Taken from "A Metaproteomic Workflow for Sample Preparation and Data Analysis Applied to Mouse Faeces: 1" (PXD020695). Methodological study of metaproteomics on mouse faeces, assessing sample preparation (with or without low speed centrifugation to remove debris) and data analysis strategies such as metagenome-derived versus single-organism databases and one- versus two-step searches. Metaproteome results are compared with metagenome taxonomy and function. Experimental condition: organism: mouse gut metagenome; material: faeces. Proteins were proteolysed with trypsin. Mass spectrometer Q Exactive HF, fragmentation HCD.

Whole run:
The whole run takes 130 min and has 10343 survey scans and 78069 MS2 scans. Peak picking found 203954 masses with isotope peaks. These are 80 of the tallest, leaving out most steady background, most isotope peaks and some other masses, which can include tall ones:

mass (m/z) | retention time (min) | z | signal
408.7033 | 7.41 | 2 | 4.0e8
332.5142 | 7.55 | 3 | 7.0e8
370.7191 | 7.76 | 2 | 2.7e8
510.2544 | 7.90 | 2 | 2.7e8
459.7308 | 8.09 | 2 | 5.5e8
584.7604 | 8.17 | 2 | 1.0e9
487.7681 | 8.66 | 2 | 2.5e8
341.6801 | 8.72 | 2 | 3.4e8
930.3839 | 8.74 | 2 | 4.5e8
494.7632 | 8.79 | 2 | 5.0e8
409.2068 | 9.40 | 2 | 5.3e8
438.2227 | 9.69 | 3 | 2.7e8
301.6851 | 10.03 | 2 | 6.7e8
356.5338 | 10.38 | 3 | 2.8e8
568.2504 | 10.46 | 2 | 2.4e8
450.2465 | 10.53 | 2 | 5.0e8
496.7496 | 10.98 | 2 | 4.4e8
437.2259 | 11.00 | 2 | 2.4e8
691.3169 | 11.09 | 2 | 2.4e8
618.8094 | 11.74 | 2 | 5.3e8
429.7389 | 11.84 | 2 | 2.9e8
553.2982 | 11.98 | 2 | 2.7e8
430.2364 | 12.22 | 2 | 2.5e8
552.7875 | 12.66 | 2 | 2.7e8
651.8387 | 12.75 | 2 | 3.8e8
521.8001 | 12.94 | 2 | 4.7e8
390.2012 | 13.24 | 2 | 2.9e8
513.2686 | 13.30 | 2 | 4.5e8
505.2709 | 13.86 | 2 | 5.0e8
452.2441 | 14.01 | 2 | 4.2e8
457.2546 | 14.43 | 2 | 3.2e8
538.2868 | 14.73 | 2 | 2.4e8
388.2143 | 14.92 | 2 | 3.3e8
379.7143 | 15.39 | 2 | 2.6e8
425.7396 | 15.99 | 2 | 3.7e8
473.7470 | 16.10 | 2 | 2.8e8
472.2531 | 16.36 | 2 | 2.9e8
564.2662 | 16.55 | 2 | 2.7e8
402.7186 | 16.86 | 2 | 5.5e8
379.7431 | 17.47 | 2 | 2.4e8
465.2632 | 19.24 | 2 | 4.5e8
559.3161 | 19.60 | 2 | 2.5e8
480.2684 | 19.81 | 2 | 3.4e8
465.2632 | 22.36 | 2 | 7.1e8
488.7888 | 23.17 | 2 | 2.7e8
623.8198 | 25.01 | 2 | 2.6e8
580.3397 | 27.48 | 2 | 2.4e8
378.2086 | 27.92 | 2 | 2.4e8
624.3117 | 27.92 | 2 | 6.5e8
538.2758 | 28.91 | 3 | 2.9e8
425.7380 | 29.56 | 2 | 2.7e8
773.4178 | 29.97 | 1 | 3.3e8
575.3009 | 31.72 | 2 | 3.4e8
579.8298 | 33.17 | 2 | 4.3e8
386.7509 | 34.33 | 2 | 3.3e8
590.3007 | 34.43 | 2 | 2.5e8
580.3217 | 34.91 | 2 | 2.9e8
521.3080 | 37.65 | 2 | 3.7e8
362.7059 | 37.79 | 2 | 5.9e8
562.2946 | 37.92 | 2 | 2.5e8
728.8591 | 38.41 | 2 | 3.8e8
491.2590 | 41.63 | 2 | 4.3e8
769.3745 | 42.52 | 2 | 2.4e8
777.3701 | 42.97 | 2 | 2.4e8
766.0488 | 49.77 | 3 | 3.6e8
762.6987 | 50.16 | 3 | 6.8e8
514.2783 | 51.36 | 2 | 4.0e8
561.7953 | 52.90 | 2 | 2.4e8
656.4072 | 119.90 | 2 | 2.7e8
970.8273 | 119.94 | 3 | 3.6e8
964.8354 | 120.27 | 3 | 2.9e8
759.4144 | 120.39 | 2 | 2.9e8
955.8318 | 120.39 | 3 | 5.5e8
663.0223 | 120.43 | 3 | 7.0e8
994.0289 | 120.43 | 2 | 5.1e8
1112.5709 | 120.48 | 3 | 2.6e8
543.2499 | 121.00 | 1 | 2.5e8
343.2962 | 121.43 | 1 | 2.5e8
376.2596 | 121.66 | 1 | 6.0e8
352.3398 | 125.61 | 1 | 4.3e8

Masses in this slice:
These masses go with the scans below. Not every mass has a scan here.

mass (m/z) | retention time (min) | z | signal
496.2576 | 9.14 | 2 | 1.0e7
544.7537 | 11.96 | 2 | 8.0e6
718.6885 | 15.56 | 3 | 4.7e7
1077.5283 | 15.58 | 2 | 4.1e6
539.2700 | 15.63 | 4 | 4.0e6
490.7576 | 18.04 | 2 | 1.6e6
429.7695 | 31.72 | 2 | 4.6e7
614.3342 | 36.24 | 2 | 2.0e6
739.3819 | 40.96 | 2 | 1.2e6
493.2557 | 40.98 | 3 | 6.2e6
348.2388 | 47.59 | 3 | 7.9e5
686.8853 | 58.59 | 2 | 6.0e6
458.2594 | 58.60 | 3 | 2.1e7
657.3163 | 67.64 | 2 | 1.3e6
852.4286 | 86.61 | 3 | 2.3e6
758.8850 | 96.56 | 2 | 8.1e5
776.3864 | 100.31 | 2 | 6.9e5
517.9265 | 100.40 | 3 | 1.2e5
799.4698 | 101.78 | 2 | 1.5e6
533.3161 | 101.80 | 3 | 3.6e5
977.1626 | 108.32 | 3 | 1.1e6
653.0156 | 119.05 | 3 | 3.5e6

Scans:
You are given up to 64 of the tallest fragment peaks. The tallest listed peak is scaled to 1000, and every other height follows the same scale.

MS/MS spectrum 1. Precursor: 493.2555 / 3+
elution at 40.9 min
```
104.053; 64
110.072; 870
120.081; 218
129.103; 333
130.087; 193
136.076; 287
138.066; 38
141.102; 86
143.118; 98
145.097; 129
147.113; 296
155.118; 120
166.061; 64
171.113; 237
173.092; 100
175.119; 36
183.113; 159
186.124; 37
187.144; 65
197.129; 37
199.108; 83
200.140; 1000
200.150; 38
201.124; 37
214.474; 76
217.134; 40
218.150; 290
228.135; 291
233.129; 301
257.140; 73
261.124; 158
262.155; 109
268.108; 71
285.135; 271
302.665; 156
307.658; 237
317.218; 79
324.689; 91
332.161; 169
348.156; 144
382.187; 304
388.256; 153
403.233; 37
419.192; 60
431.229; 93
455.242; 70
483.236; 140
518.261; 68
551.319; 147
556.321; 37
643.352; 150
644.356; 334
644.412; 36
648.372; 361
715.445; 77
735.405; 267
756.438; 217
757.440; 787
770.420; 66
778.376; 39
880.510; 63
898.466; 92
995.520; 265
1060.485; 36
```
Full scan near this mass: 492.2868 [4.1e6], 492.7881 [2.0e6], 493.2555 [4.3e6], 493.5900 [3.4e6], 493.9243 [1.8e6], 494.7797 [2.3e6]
Assigned peaks: 147.113 y1+, 218.150 y2+, 317.218 y3+, 388.256 y4+, 551.319 y5+, 648.372 y6+, 324.689 y6++, 735.405 y7+, 898.466 y8+, 995.520 y9+, 199.108 b2+, 483.236 b4+, 129.103 y1-H2O+, 130.087 y1-NH3+, 200.140 y2-H2O+, 201.124 y2-NH3+, 171.113 a2+, 455.242 a4+, 332.161 PYA internal, 348.156 PYS internal, 382.187 PFH internal, 419.192 SPYA internal, 431.229 PYAV internal, 110.072 imm H, 120.081 imm F, 136.076 imm Y
Best hit: TPFHPYSPYAVAK
Estimated confidence: 0.99

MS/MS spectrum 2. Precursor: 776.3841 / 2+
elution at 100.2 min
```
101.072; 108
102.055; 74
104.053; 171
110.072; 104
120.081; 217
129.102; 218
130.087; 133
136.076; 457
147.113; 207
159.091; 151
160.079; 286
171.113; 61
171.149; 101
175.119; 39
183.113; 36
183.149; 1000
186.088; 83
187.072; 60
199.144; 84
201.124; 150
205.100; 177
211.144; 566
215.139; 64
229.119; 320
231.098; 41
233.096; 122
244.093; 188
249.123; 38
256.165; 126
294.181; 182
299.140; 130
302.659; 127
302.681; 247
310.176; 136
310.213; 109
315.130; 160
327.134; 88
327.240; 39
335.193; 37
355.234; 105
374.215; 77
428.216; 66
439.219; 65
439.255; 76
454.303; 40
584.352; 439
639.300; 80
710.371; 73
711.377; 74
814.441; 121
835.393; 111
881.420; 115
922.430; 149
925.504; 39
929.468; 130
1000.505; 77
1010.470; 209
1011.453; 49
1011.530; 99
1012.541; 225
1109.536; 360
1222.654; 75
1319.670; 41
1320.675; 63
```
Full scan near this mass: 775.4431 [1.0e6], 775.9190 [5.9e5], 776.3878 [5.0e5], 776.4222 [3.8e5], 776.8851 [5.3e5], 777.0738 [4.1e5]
Assigned peaks: 147.113 y1+, 310.176 y2+, 439.219 y3+, 639.300 y5+, 881.420 y7+, 1010.470 y8+, 1109.536 y9+, 1319.670 y11+, 233.096 b2+, 129.102 y1-H2O+, 130.087 y1-NH3+, 205.100 a2+, 310.213 PIV internal, 439.255 PIVE internal, 102.055 imm E, 104.053 imm M, 136.076 imm Y, 1320.675 y11+ isotope
Best hit: MTPIVEELAEEYK
Estimated confidence: 0.99

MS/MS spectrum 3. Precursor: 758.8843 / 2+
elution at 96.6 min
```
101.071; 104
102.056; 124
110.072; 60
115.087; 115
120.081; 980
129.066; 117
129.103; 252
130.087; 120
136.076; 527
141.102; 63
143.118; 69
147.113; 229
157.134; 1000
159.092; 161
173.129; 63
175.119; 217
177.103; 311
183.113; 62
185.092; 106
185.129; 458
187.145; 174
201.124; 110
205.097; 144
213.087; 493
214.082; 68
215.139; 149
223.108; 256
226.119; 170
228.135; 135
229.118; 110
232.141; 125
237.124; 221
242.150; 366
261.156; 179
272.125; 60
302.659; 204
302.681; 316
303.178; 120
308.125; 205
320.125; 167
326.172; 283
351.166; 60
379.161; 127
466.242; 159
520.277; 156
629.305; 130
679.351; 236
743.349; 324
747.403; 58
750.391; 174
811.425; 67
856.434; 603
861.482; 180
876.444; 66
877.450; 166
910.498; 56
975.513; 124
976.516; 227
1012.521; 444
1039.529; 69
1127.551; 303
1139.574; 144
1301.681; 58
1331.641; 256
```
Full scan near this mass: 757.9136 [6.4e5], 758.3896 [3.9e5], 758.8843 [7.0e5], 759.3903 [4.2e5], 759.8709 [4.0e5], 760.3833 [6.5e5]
Assigned peaks: 175.119 y1+, 232.141 y2+, 303.178 y3+, 466.242 y4+, 629.305 y5+, 743.349 y6+, 856.434 y7+, 1012.521 y9+, 1127.551 y10+, 1331.641 y12+, 185.129 b2+, 242.150 b3+, 157.134 a2+, 101.071 AG-CO internal, 129.066 AG internal, 177.103 GF-CO internal, 205.097 GF internal, 228.135 LN internal, 272.125 DGV internal, 320.125 GFD internal, 120.081 imm F, 136.076 imm Y
Best hit: AIGFDGVLNYYAGR selected as M+1
Estimated confidence: 0.99

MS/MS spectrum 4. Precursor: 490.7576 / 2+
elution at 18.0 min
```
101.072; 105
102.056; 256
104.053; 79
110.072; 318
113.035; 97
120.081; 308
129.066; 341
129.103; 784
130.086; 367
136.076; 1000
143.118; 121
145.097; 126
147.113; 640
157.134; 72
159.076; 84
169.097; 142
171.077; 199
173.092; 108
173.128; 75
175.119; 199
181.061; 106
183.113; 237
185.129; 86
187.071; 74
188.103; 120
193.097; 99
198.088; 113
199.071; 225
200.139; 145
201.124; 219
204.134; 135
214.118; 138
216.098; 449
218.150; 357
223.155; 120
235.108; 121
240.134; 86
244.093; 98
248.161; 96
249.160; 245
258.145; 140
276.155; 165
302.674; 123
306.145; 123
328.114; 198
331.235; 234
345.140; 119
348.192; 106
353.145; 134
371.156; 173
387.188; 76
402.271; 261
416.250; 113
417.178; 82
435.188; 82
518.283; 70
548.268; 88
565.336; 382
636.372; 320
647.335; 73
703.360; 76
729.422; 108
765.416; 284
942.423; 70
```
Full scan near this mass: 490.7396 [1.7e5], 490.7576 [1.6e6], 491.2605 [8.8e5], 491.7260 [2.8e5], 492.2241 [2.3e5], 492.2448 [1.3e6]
Assigned peaks: 147.113 y1+, 218.150 y2+, 331.235 y3+, 402.271 y4+, 565.336 y5+, 636.372 y6+, 765.416 y7+, 216.098 b2+, 345.140 b3+, 129.103 y1-H2O+, 130.086 y1-NH3+, 200.139 y2-H2O+, 201.124 y2-NH3+, 198.088 b2-H2O+, 199.071 b2-NH3+, 328.114 b3-NH3+, 188.103 a2+, 157.134 AL-CO internal, 185.129 AL internal, 235.108 AY internal, 244.093 NE internal, 306.145 AYA internal, 348.192 YAL internal, 435.188 EAYA internal, 102.056 imm E, 136.076 imm Y
Best hit: TNEAYALAK
Estimated confidence: 0.99

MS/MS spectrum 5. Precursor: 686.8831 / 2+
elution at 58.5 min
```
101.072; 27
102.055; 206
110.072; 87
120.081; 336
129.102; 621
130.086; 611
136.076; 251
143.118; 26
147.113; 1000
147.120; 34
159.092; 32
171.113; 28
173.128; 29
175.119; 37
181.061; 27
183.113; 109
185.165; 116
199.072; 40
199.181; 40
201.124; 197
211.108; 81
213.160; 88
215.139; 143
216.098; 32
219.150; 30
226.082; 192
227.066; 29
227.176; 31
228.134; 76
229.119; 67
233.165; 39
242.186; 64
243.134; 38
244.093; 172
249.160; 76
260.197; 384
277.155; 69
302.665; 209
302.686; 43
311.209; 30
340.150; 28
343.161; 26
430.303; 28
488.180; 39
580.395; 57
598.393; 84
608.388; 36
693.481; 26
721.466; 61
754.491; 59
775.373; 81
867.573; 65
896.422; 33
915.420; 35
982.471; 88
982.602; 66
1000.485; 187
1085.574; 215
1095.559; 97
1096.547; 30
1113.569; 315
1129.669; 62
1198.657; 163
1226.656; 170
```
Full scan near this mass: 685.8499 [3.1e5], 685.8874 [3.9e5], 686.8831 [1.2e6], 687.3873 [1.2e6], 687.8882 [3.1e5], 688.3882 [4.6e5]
Assigned peaks: 147.113 y1+, 260.197 y2+, 430.303 y4+, 598.393 y6+, 754.491 y7+, 867.573 y8+, 982.602 y9+, 1129.669 y10+, 244.093 b2+, 775.373 b6+, 1000.485 b9+, 1113.569 b10+, 1226.656 b11+, 129.102 y1-H2O+, 130.086 y1-NH3+, 242.186 y2-H2O+, 226.082 b2-H2O+, 227.066 b2-NH3+, 488.180 b4-H2O+, 982.471 b9-H2O+, 1095.559 b10-H2O+, 1096.547 b10-NH3+, 102.055 a1+, 216.098 a2+, 1085.574 a10+, 1198.657 a11+, 143.118 GI-CO internal, 171.113 GI internal, 199.181 II-CO internal, 201.124 DL-CO internal, 227.176 II internal, 229.119 DL internal, 120.081 imm F
Best hit: ENFDLRPAGIIK
Estimated confidence: 0.99

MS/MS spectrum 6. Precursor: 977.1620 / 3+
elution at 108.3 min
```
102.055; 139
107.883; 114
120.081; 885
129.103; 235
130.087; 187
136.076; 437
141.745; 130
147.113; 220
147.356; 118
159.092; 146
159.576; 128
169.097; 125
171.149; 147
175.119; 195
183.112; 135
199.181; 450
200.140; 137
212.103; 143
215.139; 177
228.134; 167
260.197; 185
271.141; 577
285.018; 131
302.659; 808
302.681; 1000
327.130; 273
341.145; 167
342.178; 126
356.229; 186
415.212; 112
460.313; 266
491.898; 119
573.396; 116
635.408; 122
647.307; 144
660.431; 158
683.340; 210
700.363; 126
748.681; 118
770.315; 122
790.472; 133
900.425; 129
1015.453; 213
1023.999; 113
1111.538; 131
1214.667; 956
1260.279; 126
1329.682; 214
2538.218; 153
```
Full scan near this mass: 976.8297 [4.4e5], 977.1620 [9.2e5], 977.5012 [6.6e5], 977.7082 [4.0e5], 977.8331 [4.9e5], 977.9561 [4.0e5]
Assigned peaks: 147.113 y1+, 260.197 y2+, 460.313 y4+, 573.396 y5+, 660.431 y6+, 1214.667 y11+, 1329.682 y12+, 271.141 b3+, 700.363 b7+, 1111.538 b12+, 130.087 y1-NH3+, 683.340 b7-NH3+, 129.103 a2+, 327.130 DPN internal, 341.145 PGAD internal, 342.178 NNL internal, 102.055 imm E, 120.081 imm F
Best hit: VGNITTNPGADAFNNLDPNDVESITVLK selected as M+1
Estimated confidence: 0.80
Also possible: something else [0.20]

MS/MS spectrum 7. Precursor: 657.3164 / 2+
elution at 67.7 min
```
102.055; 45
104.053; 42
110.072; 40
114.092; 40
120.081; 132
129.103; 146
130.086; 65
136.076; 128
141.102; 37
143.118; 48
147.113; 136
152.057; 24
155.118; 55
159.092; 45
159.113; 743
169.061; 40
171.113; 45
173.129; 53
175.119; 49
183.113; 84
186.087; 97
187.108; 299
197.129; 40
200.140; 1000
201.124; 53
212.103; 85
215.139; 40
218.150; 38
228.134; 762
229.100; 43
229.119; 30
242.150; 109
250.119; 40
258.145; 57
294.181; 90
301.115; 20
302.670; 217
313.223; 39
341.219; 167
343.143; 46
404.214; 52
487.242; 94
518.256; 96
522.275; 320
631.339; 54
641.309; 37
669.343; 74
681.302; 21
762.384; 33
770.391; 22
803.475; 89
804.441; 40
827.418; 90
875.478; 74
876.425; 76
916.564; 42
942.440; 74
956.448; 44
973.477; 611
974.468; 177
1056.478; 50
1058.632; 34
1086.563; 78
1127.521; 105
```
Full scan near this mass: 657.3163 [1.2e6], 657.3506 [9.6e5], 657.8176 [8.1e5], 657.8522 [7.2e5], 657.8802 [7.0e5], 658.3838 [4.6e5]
Assigned peaks: 147.113 y1+, 294.181 y2+, 522.275 y4+, 669.343 y5+, 770.391 y6+, 827.418 y7+, 942.440 y8+, 1056.478 y9+, 1127.521 y10+, 187.108 b2+, 258.145 b3+, 129.103 y1-H2O+, 130.086 y1-NH3+, 159.113 a2+, 301.115 AND internal, 104.053 imm M, 120.081 imm F
Best hit: SVANDGTFPMFK
Estimated confidence: 0.99

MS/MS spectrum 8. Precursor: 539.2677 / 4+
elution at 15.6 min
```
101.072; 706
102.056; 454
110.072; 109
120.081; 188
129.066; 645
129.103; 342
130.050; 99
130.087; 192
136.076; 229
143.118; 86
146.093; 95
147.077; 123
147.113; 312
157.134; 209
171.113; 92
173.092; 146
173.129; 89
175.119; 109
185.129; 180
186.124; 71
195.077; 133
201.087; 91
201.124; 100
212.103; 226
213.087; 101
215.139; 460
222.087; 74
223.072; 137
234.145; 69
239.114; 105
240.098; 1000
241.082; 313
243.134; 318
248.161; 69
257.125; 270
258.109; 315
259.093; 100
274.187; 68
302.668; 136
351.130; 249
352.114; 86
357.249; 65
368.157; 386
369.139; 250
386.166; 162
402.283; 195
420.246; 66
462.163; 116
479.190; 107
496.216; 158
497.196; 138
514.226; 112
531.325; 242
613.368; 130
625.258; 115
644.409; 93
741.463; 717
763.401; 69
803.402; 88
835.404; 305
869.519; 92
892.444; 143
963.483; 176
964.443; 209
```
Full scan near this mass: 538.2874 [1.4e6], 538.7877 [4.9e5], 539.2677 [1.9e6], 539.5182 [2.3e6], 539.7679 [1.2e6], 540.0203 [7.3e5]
Assigned peaks: 147.113 y1+, 402.283 y3+, 531.325 y4+, 644.409 y5+, 741.463 y6+, 869.519 y7+, 258.109 b2+, 386.166 b3+, 514.226 b4+, 129.103 y1-H2O+, 130.087 y1-NH3+, 240.098 b2-H2O+, 241.082 b2-NH3+, 368.157 b3-H2O+, 369.139 b3-NH3+, 496.216 b4-H2O+, 497.196 b4-NH3+, 625.258 b5-H2O+, 102.056 a1+, 215.139 LE-CO internal, 243.134 LE internal, 257.125 QQ internal, 259.093 EE internal, 101.072 imm Q
Best hit: EQQQEQQQEEQPLEVRK
Estimated confidence: 0.99

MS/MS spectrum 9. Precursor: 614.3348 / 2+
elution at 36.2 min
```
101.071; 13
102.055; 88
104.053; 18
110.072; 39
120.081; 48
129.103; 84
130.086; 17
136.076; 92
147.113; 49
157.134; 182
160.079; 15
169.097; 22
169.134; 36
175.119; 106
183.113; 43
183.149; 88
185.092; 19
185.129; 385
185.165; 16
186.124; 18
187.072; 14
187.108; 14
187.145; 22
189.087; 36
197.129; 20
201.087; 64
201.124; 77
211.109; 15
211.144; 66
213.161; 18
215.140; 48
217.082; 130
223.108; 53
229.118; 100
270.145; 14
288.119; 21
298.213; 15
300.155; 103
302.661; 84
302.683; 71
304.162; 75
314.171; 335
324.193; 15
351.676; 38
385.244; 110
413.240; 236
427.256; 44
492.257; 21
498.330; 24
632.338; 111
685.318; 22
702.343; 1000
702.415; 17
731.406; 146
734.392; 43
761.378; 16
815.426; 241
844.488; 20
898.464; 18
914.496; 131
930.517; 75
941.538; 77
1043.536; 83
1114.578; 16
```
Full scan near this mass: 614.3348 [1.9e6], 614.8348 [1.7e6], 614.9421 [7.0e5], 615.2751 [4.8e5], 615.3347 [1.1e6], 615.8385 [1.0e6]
Assigned peaks: 175.119 y1+, 304.162 y2+, 702.343 y6+, 351.676 y6++, 815.426 y7+, 914.496 y8+, 1043.536 y9+, 1114.578 y10+, 185.129 b2+, 314.171 b3+, 413.240 b4+, 685.318 y6-NH3+, 157.134 a2+, 385.244 a4+, 169.097 PA internal, 183.149 IP-CO internal, 185.165 VI-CO internal, 201.087 AE internal, 201.124 EV-CO internal, 211.109 EV-H2O internal, 211.144 IP internal, 213.161 VI internal, 229.118 EV internal, 270.145 PAT internal, 300.155 AEV internal, 102.055 imm E
Best hit: LAEVIPATEER
Estimated confidence: 0.99

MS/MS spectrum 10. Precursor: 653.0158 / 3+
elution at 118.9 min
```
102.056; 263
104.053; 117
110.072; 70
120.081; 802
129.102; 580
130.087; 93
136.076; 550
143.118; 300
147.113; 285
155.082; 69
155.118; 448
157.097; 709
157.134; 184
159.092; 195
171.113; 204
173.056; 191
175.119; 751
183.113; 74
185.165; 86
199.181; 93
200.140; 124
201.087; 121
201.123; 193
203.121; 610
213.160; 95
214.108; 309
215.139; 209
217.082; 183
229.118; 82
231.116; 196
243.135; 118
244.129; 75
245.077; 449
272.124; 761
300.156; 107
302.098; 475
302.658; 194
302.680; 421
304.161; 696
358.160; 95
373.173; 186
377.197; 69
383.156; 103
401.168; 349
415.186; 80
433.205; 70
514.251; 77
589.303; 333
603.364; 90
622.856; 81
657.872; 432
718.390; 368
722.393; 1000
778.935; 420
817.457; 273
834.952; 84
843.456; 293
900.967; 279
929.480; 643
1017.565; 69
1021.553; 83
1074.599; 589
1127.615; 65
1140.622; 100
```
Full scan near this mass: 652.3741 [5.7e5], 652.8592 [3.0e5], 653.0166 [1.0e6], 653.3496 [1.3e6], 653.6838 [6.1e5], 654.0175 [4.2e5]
Assigned peaks: none made
Best hit: not identified

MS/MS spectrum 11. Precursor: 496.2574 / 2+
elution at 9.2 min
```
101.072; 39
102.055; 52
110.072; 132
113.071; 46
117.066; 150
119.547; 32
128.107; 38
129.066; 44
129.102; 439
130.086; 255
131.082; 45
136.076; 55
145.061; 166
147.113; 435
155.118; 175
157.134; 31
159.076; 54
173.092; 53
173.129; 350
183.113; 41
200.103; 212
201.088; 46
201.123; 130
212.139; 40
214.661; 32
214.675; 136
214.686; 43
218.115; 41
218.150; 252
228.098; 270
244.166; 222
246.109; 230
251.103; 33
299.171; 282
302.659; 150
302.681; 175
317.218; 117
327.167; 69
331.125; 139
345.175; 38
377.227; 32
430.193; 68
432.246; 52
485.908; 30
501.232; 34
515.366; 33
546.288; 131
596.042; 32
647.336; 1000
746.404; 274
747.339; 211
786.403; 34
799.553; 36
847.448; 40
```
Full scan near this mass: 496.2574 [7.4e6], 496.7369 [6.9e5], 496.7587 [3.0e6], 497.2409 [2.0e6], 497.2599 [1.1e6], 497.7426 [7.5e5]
Assigned peaks: 147.113 y1+, 218.150 y2+, 317.218 y3+, 432.246 y4+, 546.288 y5+, 647.336 y6+, 746.404 y7+, 847.448 y8+, 145.061 b2+, 246.109 b3+, 345.175 b4+, 129.102 y1-H2O+, 130.086 y1-NH3+, 201.123 y2-NH3+, 228.098 b3-H2O+, 327.167 b4-H2O+, 117.066 a2+, 218.115 a3+, 131.082 GT-CO internal, 159.076 GT internal, 331.125 TND internal, 430.193 VTND internal
Best hit: SGTVTNDVAK
Estimated confidence: 0.99

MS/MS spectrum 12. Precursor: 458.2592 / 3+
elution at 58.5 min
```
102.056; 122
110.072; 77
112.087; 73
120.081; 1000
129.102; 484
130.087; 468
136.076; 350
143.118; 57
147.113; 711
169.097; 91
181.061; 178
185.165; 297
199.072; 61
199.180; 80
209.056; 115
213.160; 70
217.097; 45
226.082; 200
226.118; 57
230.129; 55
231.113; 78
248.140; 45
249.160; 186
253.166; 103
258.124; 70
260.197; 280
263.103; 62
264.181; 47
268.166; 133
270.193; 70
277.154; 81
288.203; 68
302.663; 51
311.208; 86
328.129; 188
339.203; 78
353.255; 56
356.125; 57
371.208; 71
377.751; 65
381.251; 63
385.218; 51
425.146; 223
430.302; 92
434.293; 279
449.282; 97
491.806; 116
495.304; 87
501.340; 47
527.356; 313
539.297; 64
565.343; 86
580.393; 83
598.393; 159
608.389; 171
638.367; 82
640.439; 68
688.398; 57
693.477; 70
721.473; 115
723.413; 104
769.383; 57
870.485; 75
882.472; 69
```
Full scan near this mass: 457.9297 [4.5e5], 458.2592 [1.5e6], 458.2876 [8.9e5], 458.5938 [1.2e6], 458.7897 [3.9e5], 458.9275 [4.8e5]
The same neutral mass as scan 5, at another charge and at about the same time. Recurring here: scan 5's y1+, y2+, y4+ and y6+.
Assigned peaks: 147.113 y1+, 260.197 y2+, 430.302 y4+, 501.340 y5+, 598.393 y6+, 377.751 y7++, 434.293 y8++, 491.806 y9++, 565.343 y10++, 129.102 y1-H2O+, 130.087 y1-NH3+, 226.082 b2-H2O+, 102.056 a1+, 226.118 PAG internal, 339.203 PAGI internal, 385.218 DLR internal, 112.087 imm R-NH3, 120.081 imm F
Best hit: ENFDLRPAGIIK
Estimated confidence: 0.99

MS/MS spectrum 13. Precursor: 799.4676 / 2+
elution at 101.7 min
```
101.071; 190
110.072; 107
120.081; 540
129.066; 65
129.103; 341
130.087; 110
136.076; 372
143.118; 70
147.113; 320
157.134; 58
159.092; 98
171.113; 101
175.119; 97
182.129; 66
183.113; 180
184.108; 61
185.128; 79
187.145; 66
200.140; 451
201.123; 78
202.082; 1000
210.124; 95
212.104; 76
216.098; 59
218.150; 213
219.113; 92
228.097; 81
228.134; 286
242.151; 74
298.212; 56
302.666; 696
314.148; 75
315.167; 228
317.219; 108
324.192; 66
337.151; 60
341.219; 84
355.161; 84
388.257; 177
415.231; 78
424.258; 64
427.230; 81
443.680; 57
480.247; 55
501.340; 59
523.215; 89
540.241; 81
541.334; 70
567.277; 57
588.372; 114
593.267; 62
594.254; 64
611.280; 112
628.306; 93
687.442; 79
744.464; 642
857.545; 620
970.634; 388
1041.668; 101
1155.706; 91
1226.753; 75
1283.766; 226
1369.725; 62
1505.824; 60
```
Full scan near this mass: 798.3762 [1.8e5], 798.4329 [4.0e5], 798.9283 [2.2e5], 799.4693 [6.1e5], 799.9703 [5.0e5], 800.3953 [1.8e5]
Assigned peaks: 147.113 y1+, 218.150 y2+, 317.219 y3+, 388.257 y4+, 501.340 y5+, 588.372 y6+, 687.442 y7+, 744.464 y8+, 857.545 y9+, 970.634 y10+, 1041.668 y11+, 1155.706 y12+, 1226.753 y13+, 1283.766 y14+, 202.082 b2+, 315.167 b3+, 628.306 b7+, 129.103 y1-H2O+, 130.087 y1-NH3+, 200.140 y2-H2O+, 201.123 y2-NH3+, 355.161 b4-NH3+, 540.241 b6-NH3+, 611.280 b7-NH3+, 101.071 GA-CO internal, 129.066 GA internal, 143.118 LG-CO internal, 157.134 AI-CO internal, 171.113 LG internal, 185.128 AI internal, 228.134 NL internal, 242.151 LGA internal, 298.212 AIL internal, 314.148 GANA internal
Best hit: SNLGANAILGVSLAVAK
Estimated confidence: 0.99

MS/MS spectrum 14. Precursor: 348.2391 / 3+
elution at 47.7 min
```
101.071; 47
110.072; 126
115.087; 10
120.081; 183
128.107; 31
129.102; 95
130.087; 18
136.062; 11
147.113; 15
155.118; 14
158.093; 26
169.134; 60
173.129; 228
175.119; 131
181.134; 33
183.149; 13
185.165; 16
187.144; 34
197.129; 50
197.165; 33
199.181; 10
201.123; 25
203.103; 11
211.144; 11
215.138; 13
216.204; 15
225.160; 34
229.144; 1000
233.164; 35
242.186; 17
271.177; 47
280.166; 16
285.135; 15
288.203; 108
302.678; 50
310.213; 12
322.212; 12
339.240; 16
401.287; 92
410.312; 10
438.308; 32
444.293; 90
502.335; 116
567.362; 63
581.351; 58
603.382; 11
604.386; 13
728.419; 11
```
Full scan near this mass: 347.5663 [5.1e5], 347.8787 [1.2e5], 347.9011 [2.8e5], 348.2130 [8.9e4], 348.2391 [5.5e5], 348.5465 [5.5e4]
Assigned peaks: 175.119 y1+, 288.203 y2+, 401.287 y3+, 502.335 y4+, 603.382 y5+, 242.186 b2+, 339.240 b3+, 438.308 b4+, 158.093 y1-NH3+, 271.177 y2-NH3+, 225.160 b2-NH3+, 322.212 b3-NH3+, 211.144 b4-NH3++, 410.312 a4+, 310.213 LPV internal, 604.386 y5+ isotope
Best hit: KLPVTTLLR selected as M+2
Estimated confidence: 0.90

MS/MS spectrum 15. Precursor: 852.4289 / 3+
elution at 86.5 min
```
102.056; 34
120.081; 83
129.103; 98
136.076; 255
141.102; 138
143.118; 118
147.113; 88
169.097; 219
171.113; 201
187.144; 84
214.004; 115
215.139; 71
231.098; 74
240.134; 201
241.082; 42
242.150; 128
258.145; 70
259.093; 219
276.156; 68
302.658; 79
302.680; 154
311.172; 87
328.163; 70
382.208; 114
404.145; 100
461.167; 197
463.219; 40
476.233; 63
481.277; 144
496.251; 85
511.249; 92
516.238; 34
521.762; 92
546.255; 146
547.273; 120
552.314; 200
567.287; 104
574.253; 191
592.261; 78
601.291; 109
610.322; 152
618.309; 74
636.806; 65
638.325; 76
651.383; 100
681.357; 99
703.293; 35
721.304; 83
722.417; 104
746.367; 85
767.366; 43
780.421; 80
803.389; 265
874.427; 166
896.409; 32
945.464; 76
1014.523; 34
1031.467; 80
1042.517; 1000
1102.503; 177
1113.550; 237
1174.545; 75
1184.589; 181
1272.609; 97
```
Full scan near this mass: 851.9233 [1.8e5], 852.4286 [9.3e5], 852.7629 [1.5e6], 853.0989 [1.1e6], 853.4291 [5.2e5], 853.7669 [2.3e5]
Assigned peaks: 147.113 y1+, 276.156 y2+, 476.233 y4+, 547.273 y5+, 618.309 y6+, 746.367 y8+, 1042.517 y12+, 521.762 y12++, 1113.550 y13+, 1184.589 y14+, 259.093 b2+, 592.261 b5+, 721.304 b6+, 1031.467 b10+, 1102.503 b11+, 1272.609 b13+, 129.103 y1-H2O+, 258.145 y2-H2O+, 241.082 b2-H2O+, 404.145 b3-H2O+, 461.167 b4-H2O+, 574.253 b5-H2O+, 703.293 b6-H2O+, 102.056 a1+, 231.098 a2+, 141.102 PA-CO internal, 143.118 GI-CO internal, 169.097 PA internal, 171.113 GI internal, 240.134 PAA internal, 242.150 AAV internal, 311.172 PAAA internal, 382.208 PAAAA internal, 463.219 EYGI internal, 481.277 PAAAAV internal, 136.076 imm Y
Best hit: EEYGIEPAAAAVAVAAGPAAGAAAAEEK
Estimated confidence: 0.70
Also possible: something else [0.30]

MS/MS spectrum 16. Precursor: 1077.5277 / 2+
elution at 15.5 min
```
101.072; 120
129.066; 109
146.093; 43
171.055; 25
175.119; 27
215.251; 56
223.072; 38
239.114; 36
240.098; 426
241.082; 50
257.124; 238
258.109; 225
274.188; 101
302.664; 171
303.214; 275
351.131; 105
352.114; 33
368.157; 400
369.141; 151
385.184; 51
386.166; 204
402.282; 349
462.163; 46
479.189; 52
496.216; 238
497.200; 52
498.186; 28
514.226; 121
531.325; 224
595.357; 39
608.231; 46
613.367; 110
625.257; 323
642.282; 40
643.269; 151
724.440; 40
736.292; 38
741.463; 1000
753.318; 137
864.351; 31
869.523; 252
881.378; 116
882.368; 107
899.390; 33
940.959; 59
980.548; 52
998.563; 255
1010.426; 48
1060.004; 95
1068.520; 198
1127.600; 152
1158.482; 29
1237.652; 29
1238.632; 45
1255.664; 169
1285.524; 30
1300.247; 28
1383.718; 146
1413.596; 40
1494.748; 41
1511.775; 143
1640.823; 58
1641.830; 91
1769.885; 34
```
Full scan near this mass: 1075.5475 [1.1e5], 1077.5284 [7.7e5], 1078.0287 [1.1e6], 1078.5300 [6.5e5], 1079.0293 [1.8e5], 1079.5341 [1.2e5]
Same neutral mass as scan 8, in a different charge state and at about the same time. Recurring here: that scan's b2+, b3+, b4+, y3+, y4+, y6+ and y7+.
Assigned peaks: 303.214 y2+, 402.282 y3+, 531.325 y4+, 741.463 y6+, 869.523 y7+, 998.563 y8+, 1127.600 y9+, 1255.664 y10+, 1383.718 y11+, 1511.775 y12+, 1640.823 y13+, 258.109 b2+, 386.166 b3+, 514.226 b4+, 643.269 b5+, 899.390 b7+, 1285.524 b10+, 1413.596 b11+, 724.440 y6-NH3+, 980.548 y8-H2O+, 1237.652 y10-H2O+, 1238.632 y10-NH3+, 1494.748 y12-NH3+, 240.098 b2-H2O+, 241.082 b2-NH3+, 368.157 b3-H2O+, 369.141 b3-NH3+, 496.216 b4-H2O+, 497.200 b4-NH3+, 625.257 b5-H2O+, 753.318 b6-H2O+, 881.378 b7-H2O+, 1010.426 b8-NH3+, 1068.520 precursor-H2O++, 257.124 QQ internal, 385.184 QQQ internal, 595.357 PLEVR internal, 101.072 imm Q, 1641.830 y13+ isotope
Best hit: EQQQEQQQEEQPLEVRK
Estimated confidence: 0.99

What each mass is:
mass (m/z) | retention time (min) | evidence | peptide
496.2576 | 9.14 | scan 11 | SGTVTNDVAK
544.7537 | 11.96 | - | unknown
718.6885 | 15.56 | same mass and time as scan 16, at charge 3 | EQQQEQQQEEQPLEVRK
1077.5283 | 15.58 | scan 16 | EQQQEQQQEEQPLEVRK
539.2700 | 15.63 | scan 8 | EQQQEQQQEEQPLEVRK
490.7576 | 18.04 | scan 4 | TNEAYALAK
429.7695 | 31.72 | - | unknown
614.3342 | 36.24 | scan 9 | LAEVIPATEER
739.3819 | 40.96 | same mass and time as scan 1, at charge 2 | TPFHPYSPYAVAK
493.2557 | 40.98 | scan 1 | TPFHPYSPYAVAK
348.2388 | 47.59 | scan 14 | KLPVTTLLR selected as M+2
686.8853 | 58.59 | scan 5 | ENFDLRPAGIIK
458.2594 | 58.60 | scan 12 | ENFDLRPAGIIK
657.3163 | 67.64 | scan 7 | SVANDGTFPMFK
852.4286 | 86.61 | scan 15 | EEYGIEPAAAAVAVAAGPAAGAAAAEEK (uncertain)
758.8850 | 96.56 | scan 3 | AIGFDGVLNYYAGR selected as M+1
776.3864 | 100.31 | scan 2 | MTPIVEELAEEYK
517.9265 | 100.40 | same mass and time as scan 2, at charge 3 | MTPIVEELAEEYK
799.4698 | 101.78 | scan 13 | SNLGANAILGVSLAVAK
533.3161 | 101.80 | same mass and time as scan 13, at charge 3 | SNLGANAILGVSLAVAK
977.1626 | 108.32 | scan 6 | VGNITTNPGADAFNNLDPNDVESITVLK selected as M+1 (uncertain)
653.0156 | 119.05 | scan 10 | unknown